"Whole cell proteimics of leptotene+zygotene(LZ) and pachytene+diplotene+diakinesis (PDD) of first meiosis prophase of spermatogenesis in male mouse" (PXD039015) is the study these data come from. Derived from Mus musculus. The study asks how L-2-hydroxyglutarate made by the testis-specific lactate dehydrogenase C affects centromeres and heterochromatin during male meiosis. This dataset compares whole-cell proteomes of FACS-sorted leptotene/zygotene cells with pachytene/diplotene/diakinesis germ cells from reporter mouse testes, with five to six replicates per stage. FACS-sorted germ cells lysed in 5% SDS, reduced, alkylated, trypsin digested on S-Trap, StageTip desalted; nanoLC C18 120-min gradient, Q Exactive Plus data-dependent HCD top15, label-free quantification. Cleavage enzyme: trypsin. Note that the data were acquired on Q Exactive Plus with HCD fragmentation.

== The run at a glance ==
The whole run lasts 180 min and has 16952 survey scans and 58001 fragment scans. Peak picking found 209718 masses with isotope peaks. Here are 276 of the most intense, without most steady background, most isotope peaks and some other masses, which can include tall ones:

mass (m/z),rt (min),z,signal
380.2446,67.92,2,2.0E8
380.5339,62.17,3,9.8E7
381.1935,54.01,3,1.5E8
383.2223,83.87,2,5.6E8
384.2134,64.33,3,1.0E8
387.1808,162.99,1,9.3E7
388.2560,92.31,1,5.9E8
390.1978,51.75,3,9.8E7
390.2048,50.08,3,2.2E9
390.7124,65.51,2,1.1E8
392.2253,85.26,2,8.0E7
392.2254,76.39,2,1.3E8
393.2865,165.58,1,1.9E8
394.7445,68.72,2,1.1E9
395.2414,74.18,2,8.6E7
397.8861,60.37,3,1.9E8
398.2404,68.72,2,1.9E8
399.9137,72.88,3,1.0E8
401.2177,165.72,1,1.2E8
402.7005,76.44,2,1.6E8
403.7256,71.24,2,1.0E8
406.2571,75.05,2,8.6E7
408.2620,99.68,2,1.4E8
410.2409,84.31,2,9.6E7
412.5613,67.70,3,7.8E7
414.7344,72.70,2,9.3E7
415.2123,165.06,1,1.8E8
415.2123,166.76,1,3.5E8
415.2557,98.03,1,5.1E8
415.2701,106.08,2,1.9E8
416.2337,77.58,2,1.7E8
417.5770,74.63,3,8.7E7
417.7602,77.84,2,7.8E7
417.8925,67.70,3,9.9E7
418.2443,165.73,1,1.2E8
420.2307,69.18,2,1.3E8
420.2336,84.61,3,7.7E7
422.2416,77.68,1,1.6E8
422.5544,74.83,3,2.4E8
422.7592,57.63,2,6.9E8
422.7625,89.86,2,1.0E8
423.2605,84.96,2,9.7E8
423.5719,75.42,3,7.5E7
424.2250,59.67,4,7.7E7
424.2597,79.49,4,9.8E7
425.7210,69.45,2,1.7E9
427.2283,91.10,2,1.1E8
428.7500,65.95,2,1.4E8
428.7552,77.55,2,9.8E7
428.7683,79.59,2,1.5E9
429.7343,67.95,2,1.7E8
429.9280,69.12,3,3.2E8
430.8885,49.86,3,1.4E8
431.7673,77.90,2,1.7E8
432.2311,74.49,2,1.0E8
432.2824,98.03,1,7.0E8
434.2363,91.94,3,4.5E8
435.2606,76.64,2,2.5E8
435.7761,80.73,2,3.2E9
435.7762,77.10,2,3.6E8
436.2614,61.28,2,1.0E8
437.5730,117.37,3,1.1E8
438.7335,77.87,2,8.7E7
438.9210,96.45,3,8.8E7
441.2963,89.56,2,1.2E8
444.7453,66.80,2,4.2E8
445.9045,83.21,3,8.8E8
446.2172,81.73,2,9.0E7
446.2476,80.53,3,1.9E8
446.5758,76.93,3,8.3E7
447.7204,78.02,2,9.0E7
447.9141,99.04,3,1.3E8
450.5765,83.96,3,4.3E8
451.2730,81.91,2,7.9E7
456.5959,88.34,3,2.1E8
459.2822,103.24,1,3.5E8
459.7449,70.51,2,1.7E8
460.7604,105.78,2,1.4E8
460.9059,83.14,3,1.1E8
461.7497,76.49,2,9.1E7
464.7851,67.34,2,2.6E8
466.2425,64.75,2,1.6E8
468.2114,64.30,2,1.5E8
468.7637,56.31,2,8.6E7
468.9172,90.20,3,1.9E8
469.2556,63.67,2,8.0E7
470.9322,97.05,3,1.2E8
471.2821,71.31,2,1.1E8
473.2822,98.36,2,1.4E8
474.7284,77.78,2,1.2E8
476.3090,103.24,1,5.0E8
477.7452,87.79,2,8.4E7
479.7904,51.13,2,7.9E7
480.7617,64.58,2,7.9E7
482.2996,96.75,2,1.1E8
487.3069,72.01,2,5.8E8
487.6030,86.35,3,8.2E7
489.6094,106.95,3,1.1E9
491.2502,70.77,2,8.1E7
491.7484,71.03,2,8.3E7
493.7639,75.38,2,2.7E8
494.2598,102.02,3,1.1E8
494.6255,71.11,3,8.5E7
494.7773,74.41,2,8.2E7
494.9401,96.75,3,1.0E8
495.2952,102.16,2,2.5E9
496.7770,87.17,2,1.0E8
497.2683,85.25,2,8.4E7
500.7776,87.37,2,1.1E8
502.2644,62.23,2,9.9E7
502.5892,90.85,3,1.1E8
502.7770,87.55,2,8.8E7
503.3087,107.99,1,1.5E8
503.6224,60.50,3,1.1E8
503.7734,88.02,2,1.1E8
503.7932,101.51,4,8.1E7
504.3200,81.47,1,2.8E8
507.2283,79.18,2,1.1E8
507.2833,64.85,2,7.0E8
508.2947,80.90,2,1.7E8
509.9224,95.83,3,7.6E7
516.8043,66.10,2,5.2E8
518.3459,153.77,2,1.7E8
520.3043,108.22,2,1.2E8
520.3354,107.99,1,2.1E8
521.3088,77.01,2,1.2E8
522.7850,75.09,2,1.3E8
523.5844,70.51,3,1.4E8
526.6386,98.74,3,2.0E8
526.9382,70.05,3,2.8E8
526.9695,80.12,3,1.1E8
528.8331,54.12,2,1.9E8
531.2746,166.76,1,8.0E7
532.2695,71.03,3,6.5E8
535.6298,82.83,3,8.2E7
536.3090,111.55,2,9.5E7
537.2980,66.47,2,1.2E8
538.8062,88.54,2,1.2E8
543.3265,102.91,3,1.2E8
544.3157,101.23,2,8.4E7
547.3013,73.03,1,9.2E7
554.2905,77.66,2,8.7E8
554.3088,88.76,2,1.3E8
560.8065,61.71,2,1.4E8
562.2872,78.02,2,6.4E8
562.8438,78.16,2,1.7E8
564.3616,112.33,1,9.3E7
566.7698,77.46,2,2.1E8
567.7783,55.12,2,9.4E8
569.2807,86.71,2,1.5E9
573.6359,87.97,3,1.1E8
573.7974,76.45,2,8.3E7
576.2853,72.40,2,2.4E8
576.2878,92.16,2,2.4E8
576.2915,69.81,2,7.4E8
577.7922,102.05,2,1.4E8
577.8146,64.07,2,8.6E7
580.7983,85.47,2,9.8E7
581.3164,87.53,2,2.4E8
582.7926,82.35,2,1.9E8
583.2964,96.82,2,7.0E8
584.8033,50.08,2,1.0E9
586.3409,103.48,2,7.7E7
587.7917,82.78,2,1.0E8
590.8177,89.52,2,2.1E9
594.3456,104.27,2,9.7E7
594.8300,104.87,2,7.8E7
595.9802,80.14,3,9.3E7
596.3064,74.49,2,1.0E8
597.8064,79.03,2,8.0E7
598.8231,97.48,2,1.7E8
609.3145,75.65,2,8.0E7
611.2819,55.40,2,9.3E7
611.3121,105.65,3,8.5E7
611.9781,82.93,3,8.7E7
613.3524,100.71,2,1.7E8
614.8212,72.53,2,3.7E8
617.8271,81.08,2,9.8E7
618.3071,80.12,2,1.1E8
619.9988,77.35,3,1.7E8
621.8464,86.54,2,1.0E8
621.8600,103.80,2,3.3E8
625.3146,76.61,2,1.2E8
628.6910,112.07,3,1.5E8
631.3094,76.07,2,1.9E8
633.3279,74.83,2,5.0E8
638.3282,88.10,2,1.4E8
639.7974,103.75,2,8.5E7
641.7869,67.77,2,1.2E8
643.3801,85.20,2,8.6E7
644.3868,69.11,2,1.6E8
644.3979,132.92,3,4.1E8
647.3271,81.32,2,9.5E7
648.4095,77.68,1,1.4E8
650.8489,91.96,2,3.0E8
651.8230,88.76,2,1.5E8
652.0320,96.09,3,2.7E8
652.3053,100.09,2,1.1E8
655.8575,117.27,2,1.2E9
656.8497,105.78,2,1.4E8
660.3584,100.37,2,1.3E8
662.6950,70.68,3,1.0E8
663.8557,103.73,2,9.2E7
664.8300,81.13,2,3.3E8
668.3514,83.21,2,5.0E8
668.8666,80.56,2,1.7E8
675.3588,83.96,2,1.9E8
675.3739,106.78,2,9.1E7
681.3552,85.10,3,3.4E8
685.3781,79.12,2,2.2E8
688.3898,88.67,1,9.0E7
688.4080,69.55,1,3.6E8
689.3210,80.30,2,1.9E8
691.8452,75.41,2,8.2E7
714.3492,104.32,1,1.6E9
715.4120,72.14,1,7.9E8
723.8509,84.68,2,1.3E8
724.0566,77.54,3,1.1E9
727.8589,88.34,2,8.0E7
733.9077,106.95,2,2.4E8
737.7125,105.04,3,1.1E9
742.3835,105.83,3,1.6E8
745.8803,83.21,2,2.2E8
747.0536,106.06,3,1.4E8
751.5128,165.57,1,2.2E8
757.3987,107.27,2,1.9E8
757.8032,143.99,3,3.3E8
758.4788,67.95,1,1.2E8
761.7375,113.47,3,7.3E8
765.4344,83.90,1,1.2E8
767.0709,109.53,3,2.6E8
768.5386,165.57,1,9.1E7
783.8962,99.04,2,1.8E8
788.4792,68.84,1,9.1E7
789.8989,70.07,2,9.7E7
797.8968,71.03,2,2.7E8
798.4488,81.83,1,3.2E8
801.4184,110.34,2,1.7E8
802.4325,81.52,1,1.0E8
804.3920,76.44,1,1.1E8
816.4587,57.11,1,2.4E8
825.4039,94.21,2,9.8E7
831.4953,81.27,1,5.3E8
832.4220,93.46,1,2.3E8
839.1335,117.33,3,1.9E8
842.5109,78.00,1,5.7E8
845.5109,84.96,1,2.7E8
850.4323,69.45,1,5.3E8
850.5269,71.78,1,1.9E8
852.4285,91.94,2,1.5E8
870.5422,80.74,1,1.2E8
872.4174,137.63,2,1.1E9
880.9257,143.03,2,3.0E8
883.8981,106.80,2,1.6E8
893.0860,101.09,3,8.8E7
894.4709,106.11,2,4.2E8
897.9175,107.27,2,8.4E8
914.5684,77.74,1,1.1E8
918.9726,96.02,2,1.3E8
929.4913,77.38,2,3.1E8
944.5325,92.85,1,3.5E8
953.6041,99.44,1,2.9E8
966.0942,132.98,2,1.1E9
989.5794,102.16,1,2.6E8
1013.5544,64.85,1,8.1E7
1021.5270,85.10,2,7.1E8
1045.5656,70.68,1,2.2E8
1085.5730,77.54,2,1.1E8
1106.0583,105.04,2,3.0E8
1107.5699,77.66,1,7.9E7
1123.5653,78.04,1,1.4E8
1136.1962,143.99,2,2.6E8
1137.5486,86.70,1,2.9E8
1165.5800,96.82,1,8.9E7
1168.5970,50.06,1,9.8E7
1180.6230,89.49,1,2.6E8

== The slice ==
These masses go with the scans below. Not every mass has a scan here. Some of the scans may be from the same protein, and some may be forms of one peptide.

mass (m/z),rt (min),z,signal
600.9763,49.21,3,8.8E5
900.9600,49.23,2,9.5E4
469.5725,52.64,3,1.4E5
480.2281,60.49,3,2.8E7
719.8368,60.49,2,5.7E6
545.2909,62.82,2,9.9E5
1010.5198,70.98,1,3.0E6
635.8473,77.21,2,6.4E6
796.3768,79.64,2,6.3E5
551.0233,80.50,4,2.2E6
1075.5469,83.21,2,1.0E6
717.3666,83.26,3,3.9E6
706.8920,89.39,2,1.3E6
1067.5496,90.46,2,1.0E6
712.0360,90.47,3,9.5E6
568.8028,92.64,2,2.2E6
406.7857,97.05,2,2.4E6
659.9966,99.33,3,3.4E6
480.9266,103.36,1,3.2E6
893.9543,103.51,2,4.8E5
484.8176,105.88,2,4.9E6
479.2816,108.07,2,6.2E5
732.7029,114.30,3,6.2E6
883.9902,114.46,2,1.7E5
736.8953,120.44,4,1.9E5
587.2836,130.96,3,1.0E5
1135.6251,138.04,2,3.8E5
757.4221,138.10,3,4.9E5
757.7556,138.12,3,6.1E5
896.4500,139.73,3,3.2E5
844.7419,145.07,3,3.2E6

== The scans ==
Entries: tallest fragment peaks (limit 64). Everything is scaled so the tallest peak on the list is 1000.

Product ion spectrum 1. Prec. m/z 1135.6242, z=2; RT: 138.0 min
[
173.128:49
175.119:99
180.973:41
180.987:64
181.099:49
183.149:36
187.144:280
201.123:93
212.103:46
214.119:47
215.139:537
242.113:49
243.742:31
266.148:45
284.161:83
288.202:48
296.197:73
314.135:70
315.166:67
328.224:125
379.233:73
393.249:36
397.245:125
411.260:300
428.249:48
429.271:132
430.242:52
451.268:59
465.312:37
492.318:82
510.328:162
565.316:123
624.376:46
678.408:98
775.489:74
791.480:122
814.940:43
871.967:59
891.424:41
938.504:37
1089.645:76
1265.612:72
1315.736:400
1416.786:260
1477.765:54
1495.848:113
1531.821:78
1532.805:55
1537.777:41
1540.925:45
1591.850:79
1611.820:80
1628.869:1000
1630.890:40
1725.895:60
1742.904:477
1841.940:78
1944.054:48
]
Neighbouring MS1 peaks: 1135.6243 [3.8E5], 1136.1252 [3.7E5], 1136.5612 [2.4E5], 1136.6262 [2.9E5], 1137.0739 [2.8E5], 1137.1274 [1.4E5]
Match: TIITVNPDTPEANILLNYIR [high]
Source protein: Meiosis-specific with OB domain-containing protein (Meiob, Q9D513)
Annotated peaks:
mz,ion
173.128,internal TV-28
175.119,y1
187.144,a2
201.123,internal TV
212.103,internal NP
214.119,internal VN
215.139,b2
288.202,y2
314.135,internal PDT
315.166,internal TVN
328.224,b3
411.260,b4-18
428.249,internal ITVN
429.271,b4
451.268,y3
510.328,b5-18
565.316,y4
624.376,b6-18
791.480,y6
814.940,y14^2
871.967,y15^2
1089.645,y9
1315.736,y11
1416.786,y12
1531.821,y13
1611.820,y14-17
1628.869,y14
1725.895,y15-17
1742.904,y15

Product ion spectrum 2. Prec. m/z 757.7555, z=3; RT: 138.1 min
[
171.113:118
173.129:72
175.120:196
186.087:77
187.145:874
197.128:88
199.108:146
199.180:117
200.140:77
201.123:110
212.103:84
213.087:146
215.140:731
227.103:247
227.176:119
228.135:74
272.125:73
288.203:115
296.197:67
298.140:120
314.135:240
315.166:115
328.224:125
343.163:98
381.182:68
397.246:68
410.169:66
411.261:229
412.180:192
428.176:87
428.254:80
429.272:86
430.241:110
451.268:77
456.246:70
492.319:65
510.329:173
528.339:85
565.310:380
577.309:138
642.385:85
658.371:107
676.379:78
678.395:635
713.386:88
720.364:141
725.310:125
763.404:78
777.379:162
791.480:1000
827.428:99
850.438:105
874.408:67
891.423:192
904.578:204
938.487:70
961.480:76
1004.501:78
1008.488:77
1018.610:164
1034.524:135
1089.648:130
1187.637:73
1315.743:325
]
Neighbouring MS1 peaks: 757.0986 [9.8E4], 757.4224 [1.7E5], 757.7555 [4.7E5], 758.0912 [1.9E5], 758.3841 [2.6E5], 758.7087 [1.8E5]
Match: TIITVNPDTPEANILLNYIR at M+1 [high]
Source protein: Meiosis-specific with OB domain-containing protein (Meiob, Q9D513)
Annotated peaks:
mz,ion
171.113,internal TP-28
173.129,internal TV-28
175.120,y1
186.087,internal AN
187.145,a2
197.128,b2-18
199.108,internal TP
199.180,internal II-28
200.140,internal NI-28
201.123,internal TV
212.103,internal NP
213.087,internal PD
215.140,b2
227.103,internal PE
227.176,internal II
228.135,internal NI
288.203,y2
298.140,internal PEA
314.135,internal PDT
315.166,internal TVN
328.224,b3
411.261,b4-18
428.176,internal NPDT
428.254,internal ITVN
429.272,b4
451.268,y3
510.329,b5-18
528.339,b5
565.310,y4
642.385,b6
658.371,y11^2
678.395,y5
791.480,y6
938.487,b9-17
1018.610,y8
1089.648,y9
1315.743,y11

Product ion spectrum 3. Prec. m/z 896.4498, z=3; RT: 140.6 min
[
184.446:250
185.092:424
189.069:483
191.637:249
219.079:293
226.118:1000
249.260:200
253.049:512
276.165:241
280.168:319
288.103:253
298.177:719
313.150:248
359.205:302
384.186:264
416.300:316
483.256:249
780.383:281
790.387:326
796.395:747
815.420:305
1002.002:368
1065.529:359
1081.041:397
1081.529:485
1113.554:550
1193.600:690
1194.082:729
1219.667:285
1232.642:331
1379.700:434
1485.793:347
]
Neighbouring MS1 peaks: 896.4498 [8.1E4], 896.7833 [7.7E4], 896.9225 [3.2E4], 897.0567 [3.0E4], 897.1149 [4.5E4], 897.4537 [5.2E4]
Match: GMIPQSAVDTAMASTLANFYSDLRK [fairly high]
Source protein: StAR-related lipid transfer protein 4 (Stard4, Q99JV5)
Annotated peaks:
mz,ion
189.069,b2
313.150,internal PQS
416.300,y3
483.256,internal PQSAV
1002.002,y18^2
1081.041,y20^2
1113.554,y9
1193.600,y22^2
1485.793,y13

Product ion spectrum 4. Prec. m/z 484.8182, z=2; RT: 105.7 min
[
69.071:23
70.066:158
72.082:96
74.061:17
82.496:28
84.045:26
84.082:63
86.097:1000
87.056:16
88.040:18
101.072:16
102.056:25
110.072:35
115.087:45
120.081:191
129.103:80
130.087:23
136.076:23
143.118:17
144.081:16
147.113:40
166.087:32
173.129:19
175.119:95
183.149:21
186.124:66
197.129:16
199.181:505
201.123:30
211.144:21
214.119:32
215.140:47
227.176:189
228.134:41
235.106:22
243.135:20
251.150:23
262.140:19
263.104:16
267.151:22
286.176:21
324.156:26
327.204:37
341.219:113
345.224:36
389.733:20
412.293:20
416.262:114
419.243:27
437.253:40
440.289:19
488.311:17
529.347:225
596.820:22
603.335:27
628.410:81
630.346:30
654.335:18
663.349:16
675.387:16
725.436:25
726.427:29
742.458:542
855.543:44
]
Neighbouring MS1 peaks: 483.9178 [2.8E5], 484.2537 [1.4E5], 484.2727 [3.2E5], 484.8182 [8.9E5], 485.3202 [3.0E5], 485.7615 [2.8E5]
Match: IINVLAAVR [high]
Source protein: Meiosis-specific with OB domain-containing protein (Meiob, Q9D513)
Annotated peaks:
mz,ion
72.082,immonium V
86.097,immonium L/I
87.056,immonium N
175.119,y1
186.124,internal NV-28
199.181,a2
214.119,internal NV
227.176,b2
228.134,internal IN
327.204,internal INV
341.219,b3
345.224,y3
412.293,a4
416.262,y4
440.289,b4
529.347,y5
628.410,y6
725.436,y7-17
742.458,y7
855.543,y8
Probably mixed in: HLVSPEALDLLDK (3+, m/z 483.94): y1 147.113, b2 251.150, y2 262.140, b4 437.253, y4 488.311, y5 603.335, b6 663.349

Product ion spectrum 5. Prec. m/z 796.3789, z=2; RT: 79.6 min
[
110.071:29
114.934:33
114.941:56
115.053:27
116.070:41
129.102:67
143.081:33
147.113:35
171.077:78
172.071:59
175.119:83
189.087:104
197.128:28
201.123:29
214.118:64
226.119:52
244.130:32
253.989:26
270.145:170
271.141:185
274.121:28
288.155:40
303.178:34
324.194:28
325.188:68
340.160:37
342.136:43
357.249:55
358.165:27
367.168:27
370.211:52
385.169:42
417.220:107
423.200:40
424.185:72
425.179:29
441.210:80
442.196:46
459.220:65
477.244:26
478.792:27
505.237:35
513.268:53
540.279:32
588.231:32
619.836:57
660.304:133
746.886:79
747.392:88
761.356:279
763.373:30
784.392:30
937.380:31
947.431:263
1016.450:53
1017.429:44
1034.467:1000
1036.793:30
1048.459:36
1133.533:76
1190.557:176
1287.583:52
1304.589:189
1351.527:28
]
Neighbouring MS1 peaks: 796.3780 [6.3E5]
Match: STVNGVSWTNENQR [high]
Source protein: Nuclear receptor coactivator (Ncoa3, Q05BA5)
Annotated peaks:
mz,ion
171.077,b2-18
172.071,internal NG
175.119,y1
189.087,b2
201.123,internal TV
214.118,internal VN
226.119,internal GVS-18
244.130,internal GVS
270.145,b3-18
271.141,internal VNG
274.121,internal SW
288.155,b3
303.178,y2
370.211,internal VNGV
385.169,b4-17
417.220,y3
441.210,b5-18
442.196,b5-17
459.220,b5
540.279,b6-18
660.304,y5
761.356,y6
947.431,y7
1016.450,y8-18
1017.429,y8-17
1034.467,y8
1133.533,y9
1190.557,y10
1287.583,y11-17
1304.589,y11

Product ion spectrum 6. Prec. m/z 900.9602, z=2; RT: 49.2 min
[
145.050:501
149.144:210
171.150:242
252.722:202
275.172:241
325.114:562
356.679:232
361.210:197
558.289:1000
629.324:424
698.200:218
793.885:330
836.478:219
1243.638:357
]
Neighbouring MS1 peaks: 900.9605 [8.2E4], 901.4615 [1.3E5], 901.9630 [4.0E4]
Match: VVQSATQDQSKAPGEQK [low]
Source protein: RNA-binding protein 28 (Rbm28, Q8CGC6), if the peptide is right
Annotated peaks:
mz,ion
171.150,a2
275.172,y2
558.289,y5
629.324,y6
1243.638,b12

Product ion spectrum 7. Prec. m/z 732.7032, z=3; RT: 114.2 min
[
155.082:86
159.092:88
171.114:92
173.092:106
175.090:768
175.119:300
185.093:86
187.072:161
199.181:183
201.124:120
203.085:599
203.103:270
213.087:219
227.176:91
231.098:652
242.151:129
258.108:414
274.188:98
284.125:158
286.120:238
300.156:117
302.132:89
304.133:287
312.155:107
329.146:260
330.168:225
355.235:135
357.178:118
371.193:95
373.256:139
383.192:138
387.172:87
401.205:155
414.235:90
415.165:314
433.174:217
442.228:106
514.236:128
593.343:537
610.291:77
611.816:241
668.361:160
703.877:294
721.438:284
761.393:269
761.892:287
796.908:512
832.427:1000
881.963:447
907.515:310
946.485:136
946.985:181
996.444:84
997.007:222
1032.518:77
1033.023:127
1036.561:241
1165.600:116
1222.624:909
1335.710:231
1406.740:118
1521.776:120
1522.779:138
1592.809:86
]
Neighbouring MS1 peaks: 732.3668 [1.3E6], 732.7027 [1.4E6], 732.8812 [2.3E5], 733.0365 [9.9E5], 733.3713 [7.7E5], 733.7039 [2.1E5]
Match: MATEVAADALGEEWKGYVVR at M+1 [fairly high]
Source protein: Small ribosomal subunit protein eS6 (Rps6, P62754)
Annotated peaks:
mz,ion
155.082,internal AT-18
159.092,immonium W
171.114,internal VA
173.092,internal AT
175.090,a2
175.119,y1
187.072,internal AD
203.085,b2
203.103,internal TE-28
213.087,internal TE-18
231.098,internal TE
242.151,internal VAA
258.108,internal AAD
274.188,y2
286.120,b3-18
300.156,internal EVA
304.133,b3
312.155,internal TEV-18
329.146,internal AADA
330.168,internal TEV
357.178,internal VAAD
371.193,internal EVAA
373.256,y3
401.205,internal ATEV
415.165,b4-18
433.174,b4
514.236,b5-18
593.343,y5
611.816,y10^2
668.361,y11^2
703.877,y12^2
721.438,y6
761.393,y13^2
761.892,y13^2+i
796.908,y14^2
832.427,y15^2
881.963,y16^2
907.515,y7
946.485,y17^2
946.985,y17^2+i
997.007,y18^2
1032.518,y19^2
1033.023,y19^2+i
1036.561,y8
1165.600,y9
1222.624,y10
1335.710,y11
1406.740,y12
1521.776,y13
1522.779,y13+i
1592.809,y14

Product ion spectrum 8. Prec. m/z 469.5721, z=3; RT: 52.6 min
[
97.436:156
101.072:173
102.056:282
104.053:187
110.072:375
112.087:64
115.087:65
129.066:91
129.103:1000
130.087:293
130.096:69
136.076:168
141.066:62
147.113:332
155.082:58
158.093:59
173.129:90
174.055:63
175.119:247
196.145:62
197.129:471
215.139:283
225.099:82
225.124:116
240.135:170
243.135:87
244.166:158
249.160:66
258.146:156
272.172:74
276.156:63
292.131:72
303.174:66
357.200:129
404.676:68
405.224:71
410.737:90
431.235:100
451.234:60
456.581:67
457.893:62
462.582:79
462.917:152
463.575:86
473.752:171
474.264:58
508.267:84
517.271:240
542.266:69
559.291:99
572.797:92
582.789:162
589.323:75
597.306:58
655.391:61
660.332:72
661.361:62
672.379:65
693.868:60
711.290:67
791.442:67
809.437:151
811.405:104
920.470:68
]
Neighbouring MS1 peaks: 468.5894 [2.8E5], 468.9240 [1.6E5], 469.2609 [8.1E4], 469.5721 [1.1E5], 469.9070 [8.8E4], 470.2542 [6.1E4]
Match: ELMSHHLQQQR [high]
Source protein: Nuclear receptor coactivator (Ncoa3, Q05BA5)
Annotated peaks:
mz,ion
101.072,immonium Q
102.056,a1
104.053,immonium M
110.072,immonium H
112.087,immonium R-17
158.093,y1-17
175.119,y1
215.139,a2
225.124,b2-18
243.135,b2
303.174,y2
405.224,y6^2
431.235,y3
463.575,parent-18^3
473.752,y7^2
508.267,y8-18^2
517.271,y8^2
542.266,y4-17
559.291,y4
582.789,y9^2
672.379,y5
809.437,y6

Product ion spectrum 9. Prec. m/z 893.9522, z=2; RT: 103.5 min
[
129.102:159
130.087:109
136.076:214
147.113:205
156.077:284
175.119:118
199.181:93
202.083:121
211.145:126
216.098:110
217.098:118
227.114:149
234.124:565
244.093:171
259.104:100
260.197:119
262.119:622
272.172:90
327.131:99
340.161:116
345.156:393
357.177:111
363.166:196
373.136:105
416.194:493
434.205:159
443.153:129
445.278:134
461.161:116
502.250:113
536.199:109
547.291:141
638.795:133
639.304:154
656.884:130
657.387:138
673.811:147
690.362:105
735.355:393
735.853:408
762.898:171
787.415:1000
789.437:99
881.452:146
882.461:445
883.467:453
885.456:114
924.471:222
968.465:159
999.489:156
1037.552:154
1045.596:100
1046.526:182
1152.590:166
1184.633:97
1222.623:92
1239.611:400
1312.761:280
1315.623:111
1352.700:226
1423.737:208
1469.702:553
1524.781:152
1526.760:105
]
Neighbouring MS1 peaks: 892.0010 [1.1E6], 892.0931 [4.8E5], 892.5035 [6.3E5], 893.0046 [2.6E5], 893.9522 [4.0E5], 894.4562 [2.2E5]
Match: NFTALSDLHPNMANLK at M+1 [high]
Source protein: Meiosis-specific with OB domain-containing protein (Meiob, Q9D513)
Annotated peaks:
mz,ion
129.102,y1-18
130.087,y1-17
147.113,y1
234.124,a2
260.197,y2
262.119,b2
345.156,b3-18
363.166,b3
416.194,b4-18
434.205,b4
445.278,y4
547.291,b5
690.362,y6
762.898,y14^2
787.415,y7
924.471,y8
999.489,b9
1037.552,y9
1152.590,y10
1239.611,y11
1352.700,y12
1423.737,y13
1524.781,y14

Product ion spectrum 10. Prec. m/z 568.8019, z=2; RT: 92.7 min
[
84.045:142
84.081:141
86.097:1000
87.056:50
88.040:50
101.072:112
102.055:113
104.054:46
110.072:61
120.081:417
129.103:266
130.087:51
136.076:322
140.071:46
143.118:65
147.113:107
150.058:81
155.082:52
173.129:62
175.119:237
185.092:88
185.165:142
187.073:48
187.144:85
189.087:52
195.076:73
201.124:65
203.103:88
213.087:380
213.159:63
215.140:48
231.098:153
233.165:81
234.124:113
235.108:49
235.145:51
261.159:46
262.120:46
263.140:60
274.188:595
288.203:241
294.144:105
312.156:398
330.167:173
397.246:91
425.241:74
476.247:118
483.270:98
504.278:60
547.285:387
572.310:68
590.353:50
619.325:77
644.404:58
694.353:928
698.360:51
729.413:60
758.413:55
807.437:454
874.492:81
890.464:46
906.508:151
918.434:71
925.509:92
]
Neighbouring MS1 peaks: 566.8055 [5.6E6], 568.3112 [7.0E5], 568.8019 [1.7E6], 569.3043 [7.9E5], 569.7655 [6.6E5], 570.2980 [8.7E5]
Match: ETVIFASDVR [high]
Source protein: Meiosis-specific with OB domain-containing protein (Meiob, Q9D513)
Annotated peaks:
mz,ion
84.045,immonium E-18
86.097,immonium L/I
88.040,immonium D
102.055,a1
120.081,immonium F
173.129,internal TV-28
175.119,y1
185.165,internal VI-28
201.124,internal TV
203.103,a2
213.087,b2-18
213.159,internal VI
231.098,b2
233.165,internal IF-28
261.159,internal IF
274.188,y2
312.156,b3-18
330.167,b3
425.241,b4-18
476.247,y4
504.278,y9^2
547.285,y5
572.310,b5-18
694.353,y6
807.437,y7
906.508,y8

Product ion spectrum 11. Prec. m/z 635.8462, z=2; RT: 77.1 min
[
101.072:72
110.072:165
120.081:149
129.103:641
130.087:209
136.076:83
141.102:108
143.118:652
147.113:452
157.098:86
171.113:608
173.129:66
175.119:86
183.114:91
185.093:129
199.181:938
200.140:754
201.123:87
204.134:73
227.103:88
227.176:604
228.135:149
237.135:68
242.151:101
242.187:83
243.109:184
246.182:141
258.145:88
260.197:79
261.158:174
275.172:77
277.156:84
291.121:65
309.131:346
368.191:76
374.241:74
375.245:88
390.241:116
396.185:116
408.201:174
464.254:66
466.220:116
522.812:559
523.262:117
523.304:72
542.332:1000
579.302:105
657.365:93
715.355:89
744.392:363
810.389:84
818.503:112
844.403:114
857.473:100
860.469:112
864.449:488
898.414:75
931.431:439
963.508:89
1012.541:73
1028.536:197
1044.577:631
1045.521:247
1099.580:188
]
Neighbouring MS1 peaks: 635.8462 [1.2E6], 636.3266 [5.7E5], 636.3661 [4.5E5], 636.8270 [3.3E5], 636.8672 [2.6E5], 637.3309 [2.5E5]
Match: LLLSENHSMVK [high]
Source protein: Meiosis-specific with OB domain-containing protein (Meiob, Q9D513)
Annotated peaks:
mz,ion
110.072,immonium H
129.103,y1-18
130.087,y1-17
147.113,y1
199.181,a2
227.176,b2
246.182,y2
464.254,y4
466.220,y8^2
579.302,y10^2
715.355,y6
844.403,y7
931.431,y8

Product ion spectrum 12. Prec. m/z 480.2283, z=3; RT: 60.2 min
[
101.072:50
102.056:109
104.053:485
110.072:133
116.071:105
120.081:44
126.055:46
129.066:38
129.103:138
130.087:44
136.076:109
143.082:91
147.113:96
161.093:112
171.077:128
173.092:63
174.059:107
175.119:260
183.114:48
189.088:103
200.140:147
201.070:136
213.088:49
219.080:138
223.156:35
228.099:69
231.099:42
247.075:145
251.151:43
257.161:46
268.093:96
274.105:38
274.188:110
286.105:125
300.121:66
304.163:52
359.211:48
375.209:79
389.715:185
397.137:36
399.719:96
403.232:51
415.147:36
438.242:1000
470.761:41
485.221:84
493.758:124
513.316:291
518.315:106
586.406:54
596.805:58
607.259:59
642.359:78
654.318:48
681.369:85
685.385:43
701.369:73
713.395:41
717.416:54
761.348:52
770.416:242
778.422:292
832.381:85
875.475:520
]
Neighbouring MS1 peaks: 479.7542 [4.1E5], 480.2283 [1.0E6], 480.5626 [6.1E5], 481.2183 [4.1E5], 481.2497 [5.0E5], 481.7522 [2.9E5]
Match: MDSTEPPYSQKR [high]
Source protein: Elongation factor 1-alpha 1 (Eef1a1, P10126)
Annotated peaks:
mz,ion
101.072,immonium Q
102.056,immonium E
104.053,immonium M
136.076,immonium Y
161.093,internal ST-28
171.077,internal ST-18
175.119,y1
189.088,internal ST
213.088,internal TE-18
219.080,a2
231.099,internal TE
247.075,b2
257.161,internal QK
389.715,y6^2
438.242,y7^2
493.758,y8-18^2
596.805,y10^2
654.318,y11^2
681.369,y5
778.422,y6
875.475,y7

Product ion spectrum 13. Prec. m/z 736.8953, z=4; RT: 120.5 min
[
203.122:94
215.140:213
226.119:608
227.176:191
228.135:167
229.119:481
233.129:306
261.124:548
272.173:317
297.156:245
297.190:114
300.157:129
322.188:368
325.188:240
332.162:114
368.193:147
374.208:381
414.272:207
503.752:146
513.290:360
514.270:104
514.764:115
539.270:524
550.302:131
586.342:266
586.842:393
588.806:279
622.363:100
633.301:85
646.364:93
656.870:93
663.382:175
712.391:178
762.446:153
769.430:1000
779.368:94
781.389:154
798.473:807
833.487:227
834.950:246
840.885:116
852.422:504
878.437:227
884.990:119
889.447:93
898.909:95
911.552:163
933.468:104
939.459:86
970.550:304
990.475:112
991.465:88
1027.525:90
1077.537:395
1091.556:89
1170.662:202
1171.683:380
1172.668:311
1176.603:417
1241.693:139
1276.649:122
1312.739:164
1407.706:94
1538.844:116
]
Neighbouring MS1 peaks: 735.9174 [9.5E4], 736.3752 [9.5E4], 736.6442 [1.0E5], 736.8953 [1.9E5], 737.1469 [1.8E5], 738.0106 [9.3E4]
Match: TSVDQHLAPGAVVMPQAASLHAVIVEFR at M+1 [high]
Source protein: Protein arginine N-methyltransferase 7 (Prmt7, Q922X9)
Annotated peaks:
mz,ion
226.119,y3^2
228.135,internal GAV
229.119,internal VE
297.156,internal PQA
322.188,y2
325.188,internal PGAV
368.193,internal PQAA
503.752,b10^2
513.290,y14^3
539.270,b11^2
550.302,y4
588.806,b12^2
646.364,y5-17
656.870,y12^2
663.382,y5
712.391,y13-17^2
762.446,y6
769.430,y14^2
781.389,b7
833.487,y7
834.950,y15^2
852.422,b8
878.437,b18-18^2
970.550,y8
1077.537,b11
1091.556,b22^2
1170.662,y10
1176.603,b12
1241.693,y11
1312.739,y12

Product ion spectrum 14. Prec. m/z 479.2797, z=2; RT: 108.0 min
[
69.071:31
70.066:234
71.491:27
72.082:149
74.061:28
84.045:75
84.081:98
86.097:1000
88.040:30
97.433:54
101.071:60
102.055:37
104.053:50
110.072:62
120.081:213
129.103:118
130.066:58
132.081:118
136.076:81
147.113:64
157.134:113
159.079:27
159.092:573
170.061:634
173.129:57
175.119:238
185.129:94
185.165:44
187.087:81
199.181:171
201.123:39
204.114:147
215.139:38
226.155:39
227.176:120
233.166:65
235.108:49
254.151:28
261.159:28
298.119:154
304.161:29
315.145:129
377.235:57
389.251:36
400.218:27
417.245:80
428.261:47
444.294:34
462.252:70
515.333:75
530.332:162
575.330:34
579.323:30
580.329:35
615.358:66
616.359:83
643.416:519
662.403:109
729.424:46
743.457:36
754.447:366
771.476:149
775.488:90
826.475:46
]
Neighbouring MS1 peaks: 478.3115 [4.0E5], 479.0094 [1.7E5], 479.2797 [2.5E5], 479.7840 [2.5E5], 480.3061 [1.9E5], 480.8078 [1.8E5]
Match: WQLLLER [high]
Source protein: Meiosis-specific with OB domain-containing protein (Meiob, Q9D513)
Annotated peaks:
mz,ion
84.045,immonium E-18
86.097,immonium L/I
101.071,immonium Q
102.055,immonium E
159.092,immonium W
175.119,y1
199.181,internal LL-28
227.176,internal LL
298.119,b2-17
304.161,y2
315.145,b2
377.235,y6-18^2
400.218,y3-17
417.245,y3
530.332,y4
643.416,y5
754.447,y6-17
771.476,y6

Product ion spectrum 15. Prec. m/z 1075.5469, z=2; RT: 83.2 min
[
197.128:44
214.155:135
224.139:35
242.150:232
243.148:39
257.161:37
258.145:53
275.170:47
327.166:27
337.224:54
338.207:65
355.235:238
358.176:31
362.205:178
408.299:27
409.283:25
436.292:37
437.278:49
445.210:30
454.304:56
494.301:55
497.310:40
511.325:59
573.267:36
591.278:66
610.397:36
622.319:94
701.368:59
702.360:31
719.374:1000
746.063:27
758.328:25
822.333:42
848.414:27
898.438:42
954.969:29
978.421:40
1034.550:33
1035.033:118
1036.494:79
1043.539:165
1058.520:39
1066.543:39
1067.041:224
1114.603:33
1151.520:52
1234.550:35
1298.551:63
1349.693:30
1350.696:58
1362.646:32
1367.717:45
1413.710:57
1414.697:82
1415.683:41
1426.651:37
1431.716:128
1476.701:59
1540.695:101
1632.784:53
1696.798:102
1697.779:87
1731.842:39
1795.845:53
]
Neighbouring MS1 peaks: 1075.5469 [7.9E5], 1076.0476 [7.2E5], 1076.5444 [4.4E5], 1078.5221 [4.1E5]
Match: QLIVGVNKM[+15.9949]DSTEPPYSQK [high]
Source protein: Elongation factor 1-alpha 1 (Eef1a1, P10126)
Annotated peaks:
mz,ion
214.155,a2
224.139,b2-18
242.150,b2
257.161,y2-18
258.145,y2-17
275.170,y2
337.224,b3-18
338.207,b3-17
355.235,b3
358.176,internal PPY
362.205,y3
436.292,b4-18
437.278,b4-17
445.210,internal PPYS
454.304,b4
494.301,b5-17
511.325,b5
573.267,internal PPYSQ
610.397,b6
622.319,y5
701.368,y6-18
719.374,y6
848.414,y7
898.438,y16^2
954.969,y17^2
1036.494,y9
1043.539,parent-64^2
1066.543,parent-18^2
1067.041,parent-17^2
1114.603,b10
1151.520,y10
1298.551,y11
1362.646,y12-64
1367.717,b13-64
1413.710,b13-18
1414.697,b13-17
1426.651,y12
1431.716,b13
1476.701,y13-64
1540.695,y13
1632.784,y15-64
1696.798,y15
1795.845,y16

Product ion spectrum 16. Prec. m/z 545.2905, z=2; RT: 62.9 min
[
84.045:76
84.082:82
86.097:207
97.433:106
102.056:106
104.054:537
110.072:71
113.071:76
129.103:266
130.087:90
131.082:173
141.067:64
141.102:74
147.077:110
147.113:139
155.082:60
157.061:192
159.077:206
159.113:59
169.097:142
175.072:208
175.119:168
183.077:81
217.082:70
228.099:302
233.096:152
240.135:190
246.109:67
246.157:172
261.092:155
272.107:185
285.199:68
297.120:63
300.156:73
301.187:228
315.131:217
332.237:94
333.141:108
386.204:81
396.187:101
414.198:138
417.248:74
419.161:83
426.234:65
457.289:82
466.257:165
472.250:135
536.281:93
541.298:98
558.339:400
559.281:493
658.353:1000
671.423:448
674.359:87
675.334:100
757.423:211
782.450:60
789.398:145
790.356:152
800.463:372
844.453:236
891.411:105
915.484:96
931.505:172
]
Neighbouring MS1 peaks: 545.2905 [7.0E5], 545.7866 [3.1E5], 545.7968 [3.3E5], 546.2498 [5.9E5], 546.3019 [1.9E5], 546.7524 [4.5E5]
Match: GTMELTRPGK [high]
Source protein: Protein arginine N-methyltransferase 7 (Prmt7, Q922X9)
Annotated peaks:
mz,ion
84.045,immonium E-18
84.082,immonium K-17
86.097,immonium L/I
102.056,immonium E
104.054,immonium M
129.103,y1-18
130.087,y1-17
131.082,a2
141.067,b2-18
147.113,y1
159.077,b2
272.107,b3-18
301.187,y3
419.161,b4
457.289,y4
466.257,y8^2
536.281,parent-18^2
558.339,y5
671.423,y6
782.450,y7-18
789.398,b7
800.463,y7
931.505,y8

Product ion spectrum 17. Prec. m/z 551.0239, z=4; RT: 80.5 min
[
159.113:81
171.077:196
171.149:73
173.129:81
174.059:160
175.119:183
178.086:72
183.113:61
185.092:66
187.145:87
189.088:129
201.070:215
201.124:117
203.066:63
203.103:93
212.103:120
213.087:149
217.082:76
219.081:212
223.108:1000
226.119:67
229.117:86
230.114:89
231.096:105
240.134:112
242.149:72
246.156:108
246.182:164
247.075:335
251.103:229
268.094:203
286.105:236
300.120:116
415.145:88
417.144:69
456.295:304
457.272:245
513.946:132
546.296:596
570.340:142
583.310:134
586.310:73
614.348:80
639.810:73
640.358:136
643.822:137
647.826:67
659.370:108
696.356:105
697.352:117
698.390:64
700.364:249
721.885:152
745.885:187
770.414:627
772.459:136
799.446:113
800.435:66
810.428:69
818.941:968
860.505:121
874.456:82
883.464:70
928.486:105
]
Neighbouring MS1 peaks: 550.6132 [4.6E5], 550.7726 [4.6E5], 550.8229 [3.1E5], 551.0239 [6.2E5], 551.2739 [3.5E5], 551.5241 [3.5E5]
Match: MDSTEPPYSQKRYEEIVK at M+1 [fairly high]
Source protein: Elongation factor 1-alpha 1 (Eef1a1, P10126)
Annotated peaks:
mz,ion
219.081,a2
246.182,y2
247.075,b2
417.144,b4-18
513.946,y12^3
546.296,y13^3
640.358,y10^2
721.885,y11^2
770.414,y12^2
810.428,y13-17^2
818.941,y13^2
874.456,y14-18^2
883.464,y14^2

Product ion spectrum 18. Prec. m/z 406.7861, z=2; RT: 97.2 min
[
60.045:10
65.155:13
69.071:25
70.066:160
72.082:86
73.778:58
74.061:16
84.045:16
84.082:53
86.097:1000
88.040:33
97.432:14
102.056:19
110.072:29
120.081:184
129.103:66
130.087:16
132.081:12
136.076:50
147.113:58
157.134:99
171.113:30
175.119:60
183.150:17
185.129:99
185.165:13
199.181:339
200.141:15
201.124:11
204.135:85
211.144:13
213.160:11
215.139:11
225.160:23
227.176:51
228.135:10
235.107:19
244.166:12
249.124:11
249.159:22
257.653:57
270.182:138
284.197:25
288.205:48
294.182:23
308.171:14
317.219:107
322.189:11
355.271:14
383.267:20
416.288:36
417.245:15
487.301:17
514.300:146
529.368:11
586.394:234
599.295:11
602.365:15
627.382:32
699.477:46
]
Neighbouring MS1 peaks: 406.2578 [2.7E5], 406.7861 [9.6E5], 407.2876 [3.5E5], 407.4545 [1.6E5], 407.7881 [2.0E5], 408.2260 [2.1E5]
Match: IIGIVIGK [high]
Source protein: Meiosis-specific with OB domain-containing protein (Meiob, Q9D513)
Annotated peaks:
mz,ion
72.082,immonium V
84.082,immonium K-17
86.097,immonium L/I
129.103,y1-18
130.087,y1-17
147.113,y1
171.113,internal IG
185.165,internal IV-28
199.181,a2
204.135,y2
213.160,internal IV
227.176,b2
270.182,internal GIV
284.197,b3
317.219,y3
383.267,internal IGIV
416.288,y4
529.368,y5
586.394,y6
699.477,y7

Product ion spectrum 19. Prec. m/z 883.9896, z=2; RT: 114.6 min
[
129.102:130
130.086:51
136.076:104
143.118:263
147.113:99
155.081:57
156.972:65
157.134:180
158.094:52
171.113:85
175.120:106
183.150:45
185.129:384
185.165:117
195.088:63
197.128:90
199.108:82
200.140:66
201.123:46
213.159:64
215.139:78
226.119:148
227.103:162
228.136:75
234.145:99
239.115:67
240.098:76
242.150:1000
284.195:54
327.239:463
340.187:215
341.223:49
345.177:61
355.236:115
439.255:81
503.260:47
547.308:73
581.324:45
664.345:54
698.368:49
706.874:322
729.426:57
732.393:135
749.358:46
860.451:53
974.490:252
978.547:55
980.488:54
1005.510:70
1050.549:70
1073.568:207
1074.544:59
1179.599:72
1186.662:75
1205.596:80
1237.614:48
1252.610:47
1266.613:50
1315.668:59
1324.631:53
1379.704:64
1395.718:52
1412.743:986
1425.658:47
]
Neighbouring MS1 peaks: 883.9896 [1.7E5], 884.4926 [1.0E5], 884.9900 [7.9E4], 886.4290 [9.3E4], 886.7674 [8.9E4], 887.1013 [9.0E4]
Match: ALGIPELVNQGQALESK [high]
Source protein: Nuclear receptor coactivator (Ncoa3, Q05BA5)
Annotated peaks:
mz,ion
129.102,y1-18
130.086,y1-17
143.118,internal LG-28
147.113,y1
157.134,a2
171.113,internal LG
185.129,b2
185.165,internal LV-28
199.108,internal PE-28
213.159,internal LV
227.103,internal PE
234.145,y2
242.150,b3
284.195,internal LGI
327.239,a4
340.187,internal IPE
345.177,y3-18
355.236,b4
439.255,internal PELV
547.308,y5
581.324,b6
698.368,y13-17^2
706.874,y13^2
732.393,y7
860.451,y8
974.490,y9
1073.568,y10
1186.662,y11
1395.718,y13-17
1412.743,y13

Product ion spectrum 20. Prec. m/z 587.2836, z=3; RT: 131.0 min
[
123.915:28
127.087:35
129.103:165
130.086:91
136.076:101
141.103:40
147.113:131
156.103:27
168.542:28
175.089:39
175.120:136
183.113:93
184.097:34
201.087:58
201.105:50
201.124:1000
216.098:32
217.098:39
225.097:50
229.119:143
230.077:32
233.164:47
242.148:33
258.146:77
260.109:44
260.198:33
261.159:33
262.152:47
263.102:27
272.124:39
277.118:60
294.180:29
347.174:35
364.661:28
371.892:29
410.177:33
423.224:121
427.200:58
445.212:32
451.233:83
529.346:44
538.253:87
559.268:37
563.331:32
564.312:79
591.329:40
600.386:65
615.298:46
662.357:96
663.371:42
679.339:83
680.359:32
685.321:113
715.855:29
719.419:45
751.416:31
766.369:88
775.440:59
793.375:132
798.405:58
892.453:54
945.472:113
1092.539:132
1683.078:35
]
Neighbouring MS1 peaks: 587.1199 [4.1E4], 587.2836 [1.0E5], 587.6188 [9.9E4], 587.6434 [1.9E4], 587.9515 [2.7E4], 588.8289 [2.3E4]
Match: DLTNSHFFLFDFEK [high]
Source protein: Ribosomal RNA-processing protein 8 (Rrp8, Q9DB85)
Annotated peaks:
mz,ion
129.103,y1-18
130.086,y1-17
147.113,y1
201.124,a2
216.098,internal TN
225.097,internal SH
229.119,b2
233.164,internal FL-28
258.146,y2-18
261.159,internal FL
263.102,internal FD
277.118,internal FE
423.224,y3
538.253,y4
615.298,y9^2
685.321,y5
715.855,y11^2
766.369,y12^2
798.405,y6
945.472,y7
1092.539,y8

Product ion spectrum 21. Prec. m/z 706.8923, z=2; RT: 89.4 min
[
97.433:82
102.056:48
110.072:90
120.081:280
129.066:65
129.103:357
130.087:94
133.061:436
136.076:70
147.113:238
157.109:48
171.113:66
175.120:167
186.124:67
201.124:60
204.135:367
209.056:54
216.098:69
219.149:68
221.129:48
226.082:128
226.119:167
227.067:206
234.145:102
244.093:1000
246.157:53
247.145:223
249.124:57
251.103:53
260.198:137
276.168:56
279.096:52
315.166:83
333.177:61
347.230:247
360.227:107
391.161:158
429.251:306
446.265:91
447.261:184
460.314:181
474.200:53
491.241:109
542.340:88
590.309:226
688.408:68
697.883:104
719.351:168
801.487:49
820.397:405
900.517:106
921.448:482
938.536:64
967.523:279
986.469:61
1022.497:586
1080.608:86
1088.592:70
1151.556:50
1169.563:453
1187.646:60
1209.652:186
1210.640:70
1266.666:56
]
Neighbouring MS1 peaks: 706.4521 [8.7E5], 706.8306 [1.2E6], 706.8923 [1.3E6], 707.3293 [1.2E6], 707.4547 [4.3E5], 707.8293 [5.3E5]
Match: RPELLTAADLEGK [fairly high]
Source protein: Protein arginine N-methyltransferase 7 (Prmt7, Q922X9)
Annotated peaks:
mz,ion
102.056,immonium E
129.103,y1-18
130.087,y1-17
147.113,y1
186.124,y2-18
204.135,y2
315.166,y3-18
333.177,y3
446.265,y4
697.883,parent-18^2
967.523,b9
1080.608,b10
1209.652,b11
1266.666,b12

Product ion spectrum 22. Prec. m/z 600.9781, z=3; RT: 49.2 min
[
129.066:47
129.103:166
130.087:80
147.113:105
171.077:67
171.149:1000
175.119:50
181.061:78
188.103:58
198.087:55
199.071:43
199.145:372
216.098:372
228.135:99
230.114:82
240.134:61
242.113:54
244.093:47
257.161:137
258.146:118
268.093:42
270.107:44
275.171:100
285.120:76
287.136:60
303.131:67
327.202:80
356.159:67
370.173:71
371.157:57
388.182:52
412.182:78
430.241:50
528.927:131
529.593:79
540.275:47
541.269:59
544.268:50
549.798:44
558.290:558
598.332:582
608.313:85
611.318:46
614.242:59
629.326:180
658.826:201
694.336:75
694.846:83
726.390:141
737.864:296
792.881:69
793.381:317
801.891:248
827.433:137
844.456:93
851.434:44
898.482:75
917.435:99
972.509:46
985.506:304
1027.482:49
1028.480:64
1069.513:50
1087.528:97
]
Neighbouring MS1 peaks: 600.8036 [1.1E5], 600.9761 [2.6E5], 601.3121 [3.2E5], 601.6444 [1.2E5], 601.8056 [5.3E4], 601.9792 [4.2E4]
Match: VVQSATQDQSKAPGEQK [high]
Source protein: RNA-binding protein 28 (Rbm28, Q8CGC6)
Annotated peaks:
mz,ion
129.103,y1-18
130.087,y1-17
147.113,y1
171.149,a2
188.103,internal QS-28
198.087,internal QS-18
199.145,b2
216.098,internal QS
228.135,internal VQ
230.114,internal TQ
244.093,internal QD
257.161,y2-18
258.146,y2-17
275.171,y2
287.136,internal QSA
327.202,b3
388.182,internal QSAT
412.182,internal PGEQ
540.275,y5-18
541.269,y5-17
544.268,y10^2
558.290,y5
608.313,y11^2
611.318,y6-18
629.326,y6
658.826,y12^2
694.336,y13^2
737.864,y14^2
792.881,y15-18^2
793.381,y15-17^2
801.891,y15^2
827.433,y8-17
844.456,y8
851.434,y16^2
972.509,y9
1027.482,b10-17
1069.513,y10-18
1087.528,y10

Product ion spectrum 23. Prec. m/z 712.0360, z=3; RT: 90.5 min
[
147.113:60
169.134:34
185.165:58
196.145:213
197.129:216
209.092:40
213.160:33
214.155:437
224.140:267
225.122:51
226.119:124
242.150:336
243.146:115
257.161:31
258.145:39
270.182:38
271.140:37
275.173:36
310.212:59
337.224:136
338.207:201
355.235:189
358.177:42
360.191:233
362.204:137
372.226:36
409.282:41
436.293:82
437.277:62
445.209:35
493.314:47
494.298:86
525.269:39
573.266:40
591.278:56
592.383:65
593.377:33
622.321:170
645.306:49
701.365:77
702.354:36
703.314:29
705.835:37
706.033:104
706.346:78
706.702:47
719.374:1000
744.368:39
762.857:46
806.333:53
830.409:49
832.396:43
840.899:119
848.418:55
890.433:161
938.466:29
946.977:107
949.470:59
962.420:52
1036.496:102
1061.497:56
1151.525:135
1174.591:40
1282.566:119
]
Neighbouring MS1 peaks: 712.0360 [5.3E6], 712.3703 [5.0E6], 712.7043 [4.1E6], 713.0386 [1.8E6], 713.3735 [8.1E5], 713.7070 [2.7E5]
Compared with scan 15, the neutral mass is about 15.99 Da lighter. Shared peaks include that scan's b3, y2, y3, y5, y6, y7, y9 and y10. Shifted by that mass, divided by the ion's charge: scan 15's y11 to 1282.566, y16^2 to 890.433, y17^2 to 946.977.
Match: QLIVGVNKMDSTEPPYSQK [high]
Source protein: Elongation factor 1-alpha 1 (Eef1a1, P10126)
Annotated peaks:
mz,ion
147.113,y1
185.165,internal IV-28
213.160,internal IV
214.155,a2
224.140,b2-18
225.122,b2-17
242.150,b2
243.146,internal NK
257.161,y2-18
258.145,y2-17
270.182,internal IVG
271.140,internal GVN
275.173,y2
337.224,b3-18
338.207,b3-17
355.235,b3
358.177,internal PPY
360.191,y6^2
362.204,y3
436.293,b4-18
437.277,b4-17
445.209,internal PPYS
493.314,b5-18
494.298,b5-17
525.269,y4
573.266,internal PPYSQ
592.383,b6-18
622.321,y5
701.365,y6-18
702.354,y6-17
705.835,y12^2
706.033,parent-18^3
719.374,y6
762.857,y13^2
830.409,y7-18
840.899,y15^2
848.418,y7
890.433,y16^2
938.466,y17-17^2
946.977,y17^2
949.470,y8
1036.496,y9
1151.525,y10
1282.566,y11

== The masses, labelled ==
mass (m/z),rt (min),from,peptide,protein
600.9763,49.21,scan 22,VVQSATQDQSKAPGEQK,Rbm28
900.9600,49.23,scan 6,VVQSATQDQSKAPGEQK (uncertain),"Rbm28, if the peptide is right"
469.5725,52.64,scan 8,ELMSHHLQQQR,Ncoa3
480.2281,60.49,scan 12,MDSTEPPYSQKR,Eef1a1
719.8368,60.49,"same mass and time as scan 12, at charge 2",MDSTEPPYSQKR,Eef1a1
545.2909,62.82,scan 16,GTMELTRPGK,Prmt7
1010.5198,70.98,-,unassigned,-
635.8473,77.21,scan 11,LLLSENHSMVK,Meiob
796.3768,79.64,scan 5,STVNGVSWTNENQR,Ncoa3
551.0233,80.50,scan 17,MDSTEPPYSQKRYEEIVK at M+1,Eef1a1
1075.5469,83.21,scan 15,QLIVGVNKM[+15.9949]DSTEPPYSQK,Eef1a1
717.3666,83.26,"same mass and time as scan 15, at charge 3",QLIVGVNKM[+15.9949]DSTEPPYSQK,Eef1a1
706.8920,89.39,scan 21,RPELLTAADLEGK,Prmt7
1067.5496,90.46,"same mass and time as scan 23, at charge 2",QLIVGVNKMDSTEPPYSQK,Eef1a1
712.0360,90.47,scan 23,QLIVGVNKMDSTEPPYSQK,Eef1a1
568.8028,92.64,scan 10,ETVIFASDVR,Meiob
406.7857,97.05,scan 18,IIGIVIGK,Meiob
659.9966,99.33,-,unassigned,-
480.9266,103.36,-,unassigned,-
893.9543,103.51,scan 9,NFTALSDLHPNMANLK at M+1,Meiob
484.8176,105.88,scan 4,IINVLAAVR,Meiob
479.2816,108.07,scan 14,WQLLLER,Meiob
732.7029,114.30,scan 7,MATEVAADALGEEWKGYVVR at M+1,Rps6
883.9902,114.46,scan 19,ALGIPELVNQGQALESK,Ncoa3
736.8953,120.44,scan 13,TSVDQHLAPGAVVMPQAASLHAVIVEFR at M+1,Prmt7
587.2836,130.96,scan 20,DLTNSHFFLFDFEK,Rrp8
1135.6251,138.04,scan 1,TIITVNPDTPEANILLNYIR,Meiob
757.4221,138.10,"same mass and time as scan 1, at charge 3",TIITVNPDTPEANILLNYIR,Meiob
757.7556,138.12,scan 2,TIITVNPDTPEANILLNYIR at M+1,Meiob
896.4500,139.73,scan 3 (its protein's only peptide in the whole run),GMIPQSAVDTAMASTLANFYSDLRK,Stard4 (rests on one peptide)
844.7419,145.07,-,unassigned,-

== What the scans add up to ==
- Scans 1, 2, 4, 9, 10, 11, 14 and 18: 7 peptides of Meiosis-specific with OB domain-containing protein (Meiob, Q9D513). These scans cover residues 9-32, 115-125, 167-175, 226-235, 253-272 and 422-428 of its 470 residues.
- Scans 5, 8 and 19: 3 peptides of Nuclear receptor coactivator (Ncoa3, Q05BA5). These scans cover residues 177-190, 1086-1102 and 1236-1246 of its 1403 residues.
- Scans 12, 15, 17 and 23: 3 peptides of Elongation factor 1-alpha 1 (Eef1a1, P10126). These scans cover residues 147-172 of its 462 residues.
- Scans 13, 16 and 21: 3 peptides of Protein arginine N-methyltransferase 7 (Prmt7, Q922X9). These scans cover residues 458-470, 498-525 and 598-607 of its 692 residues.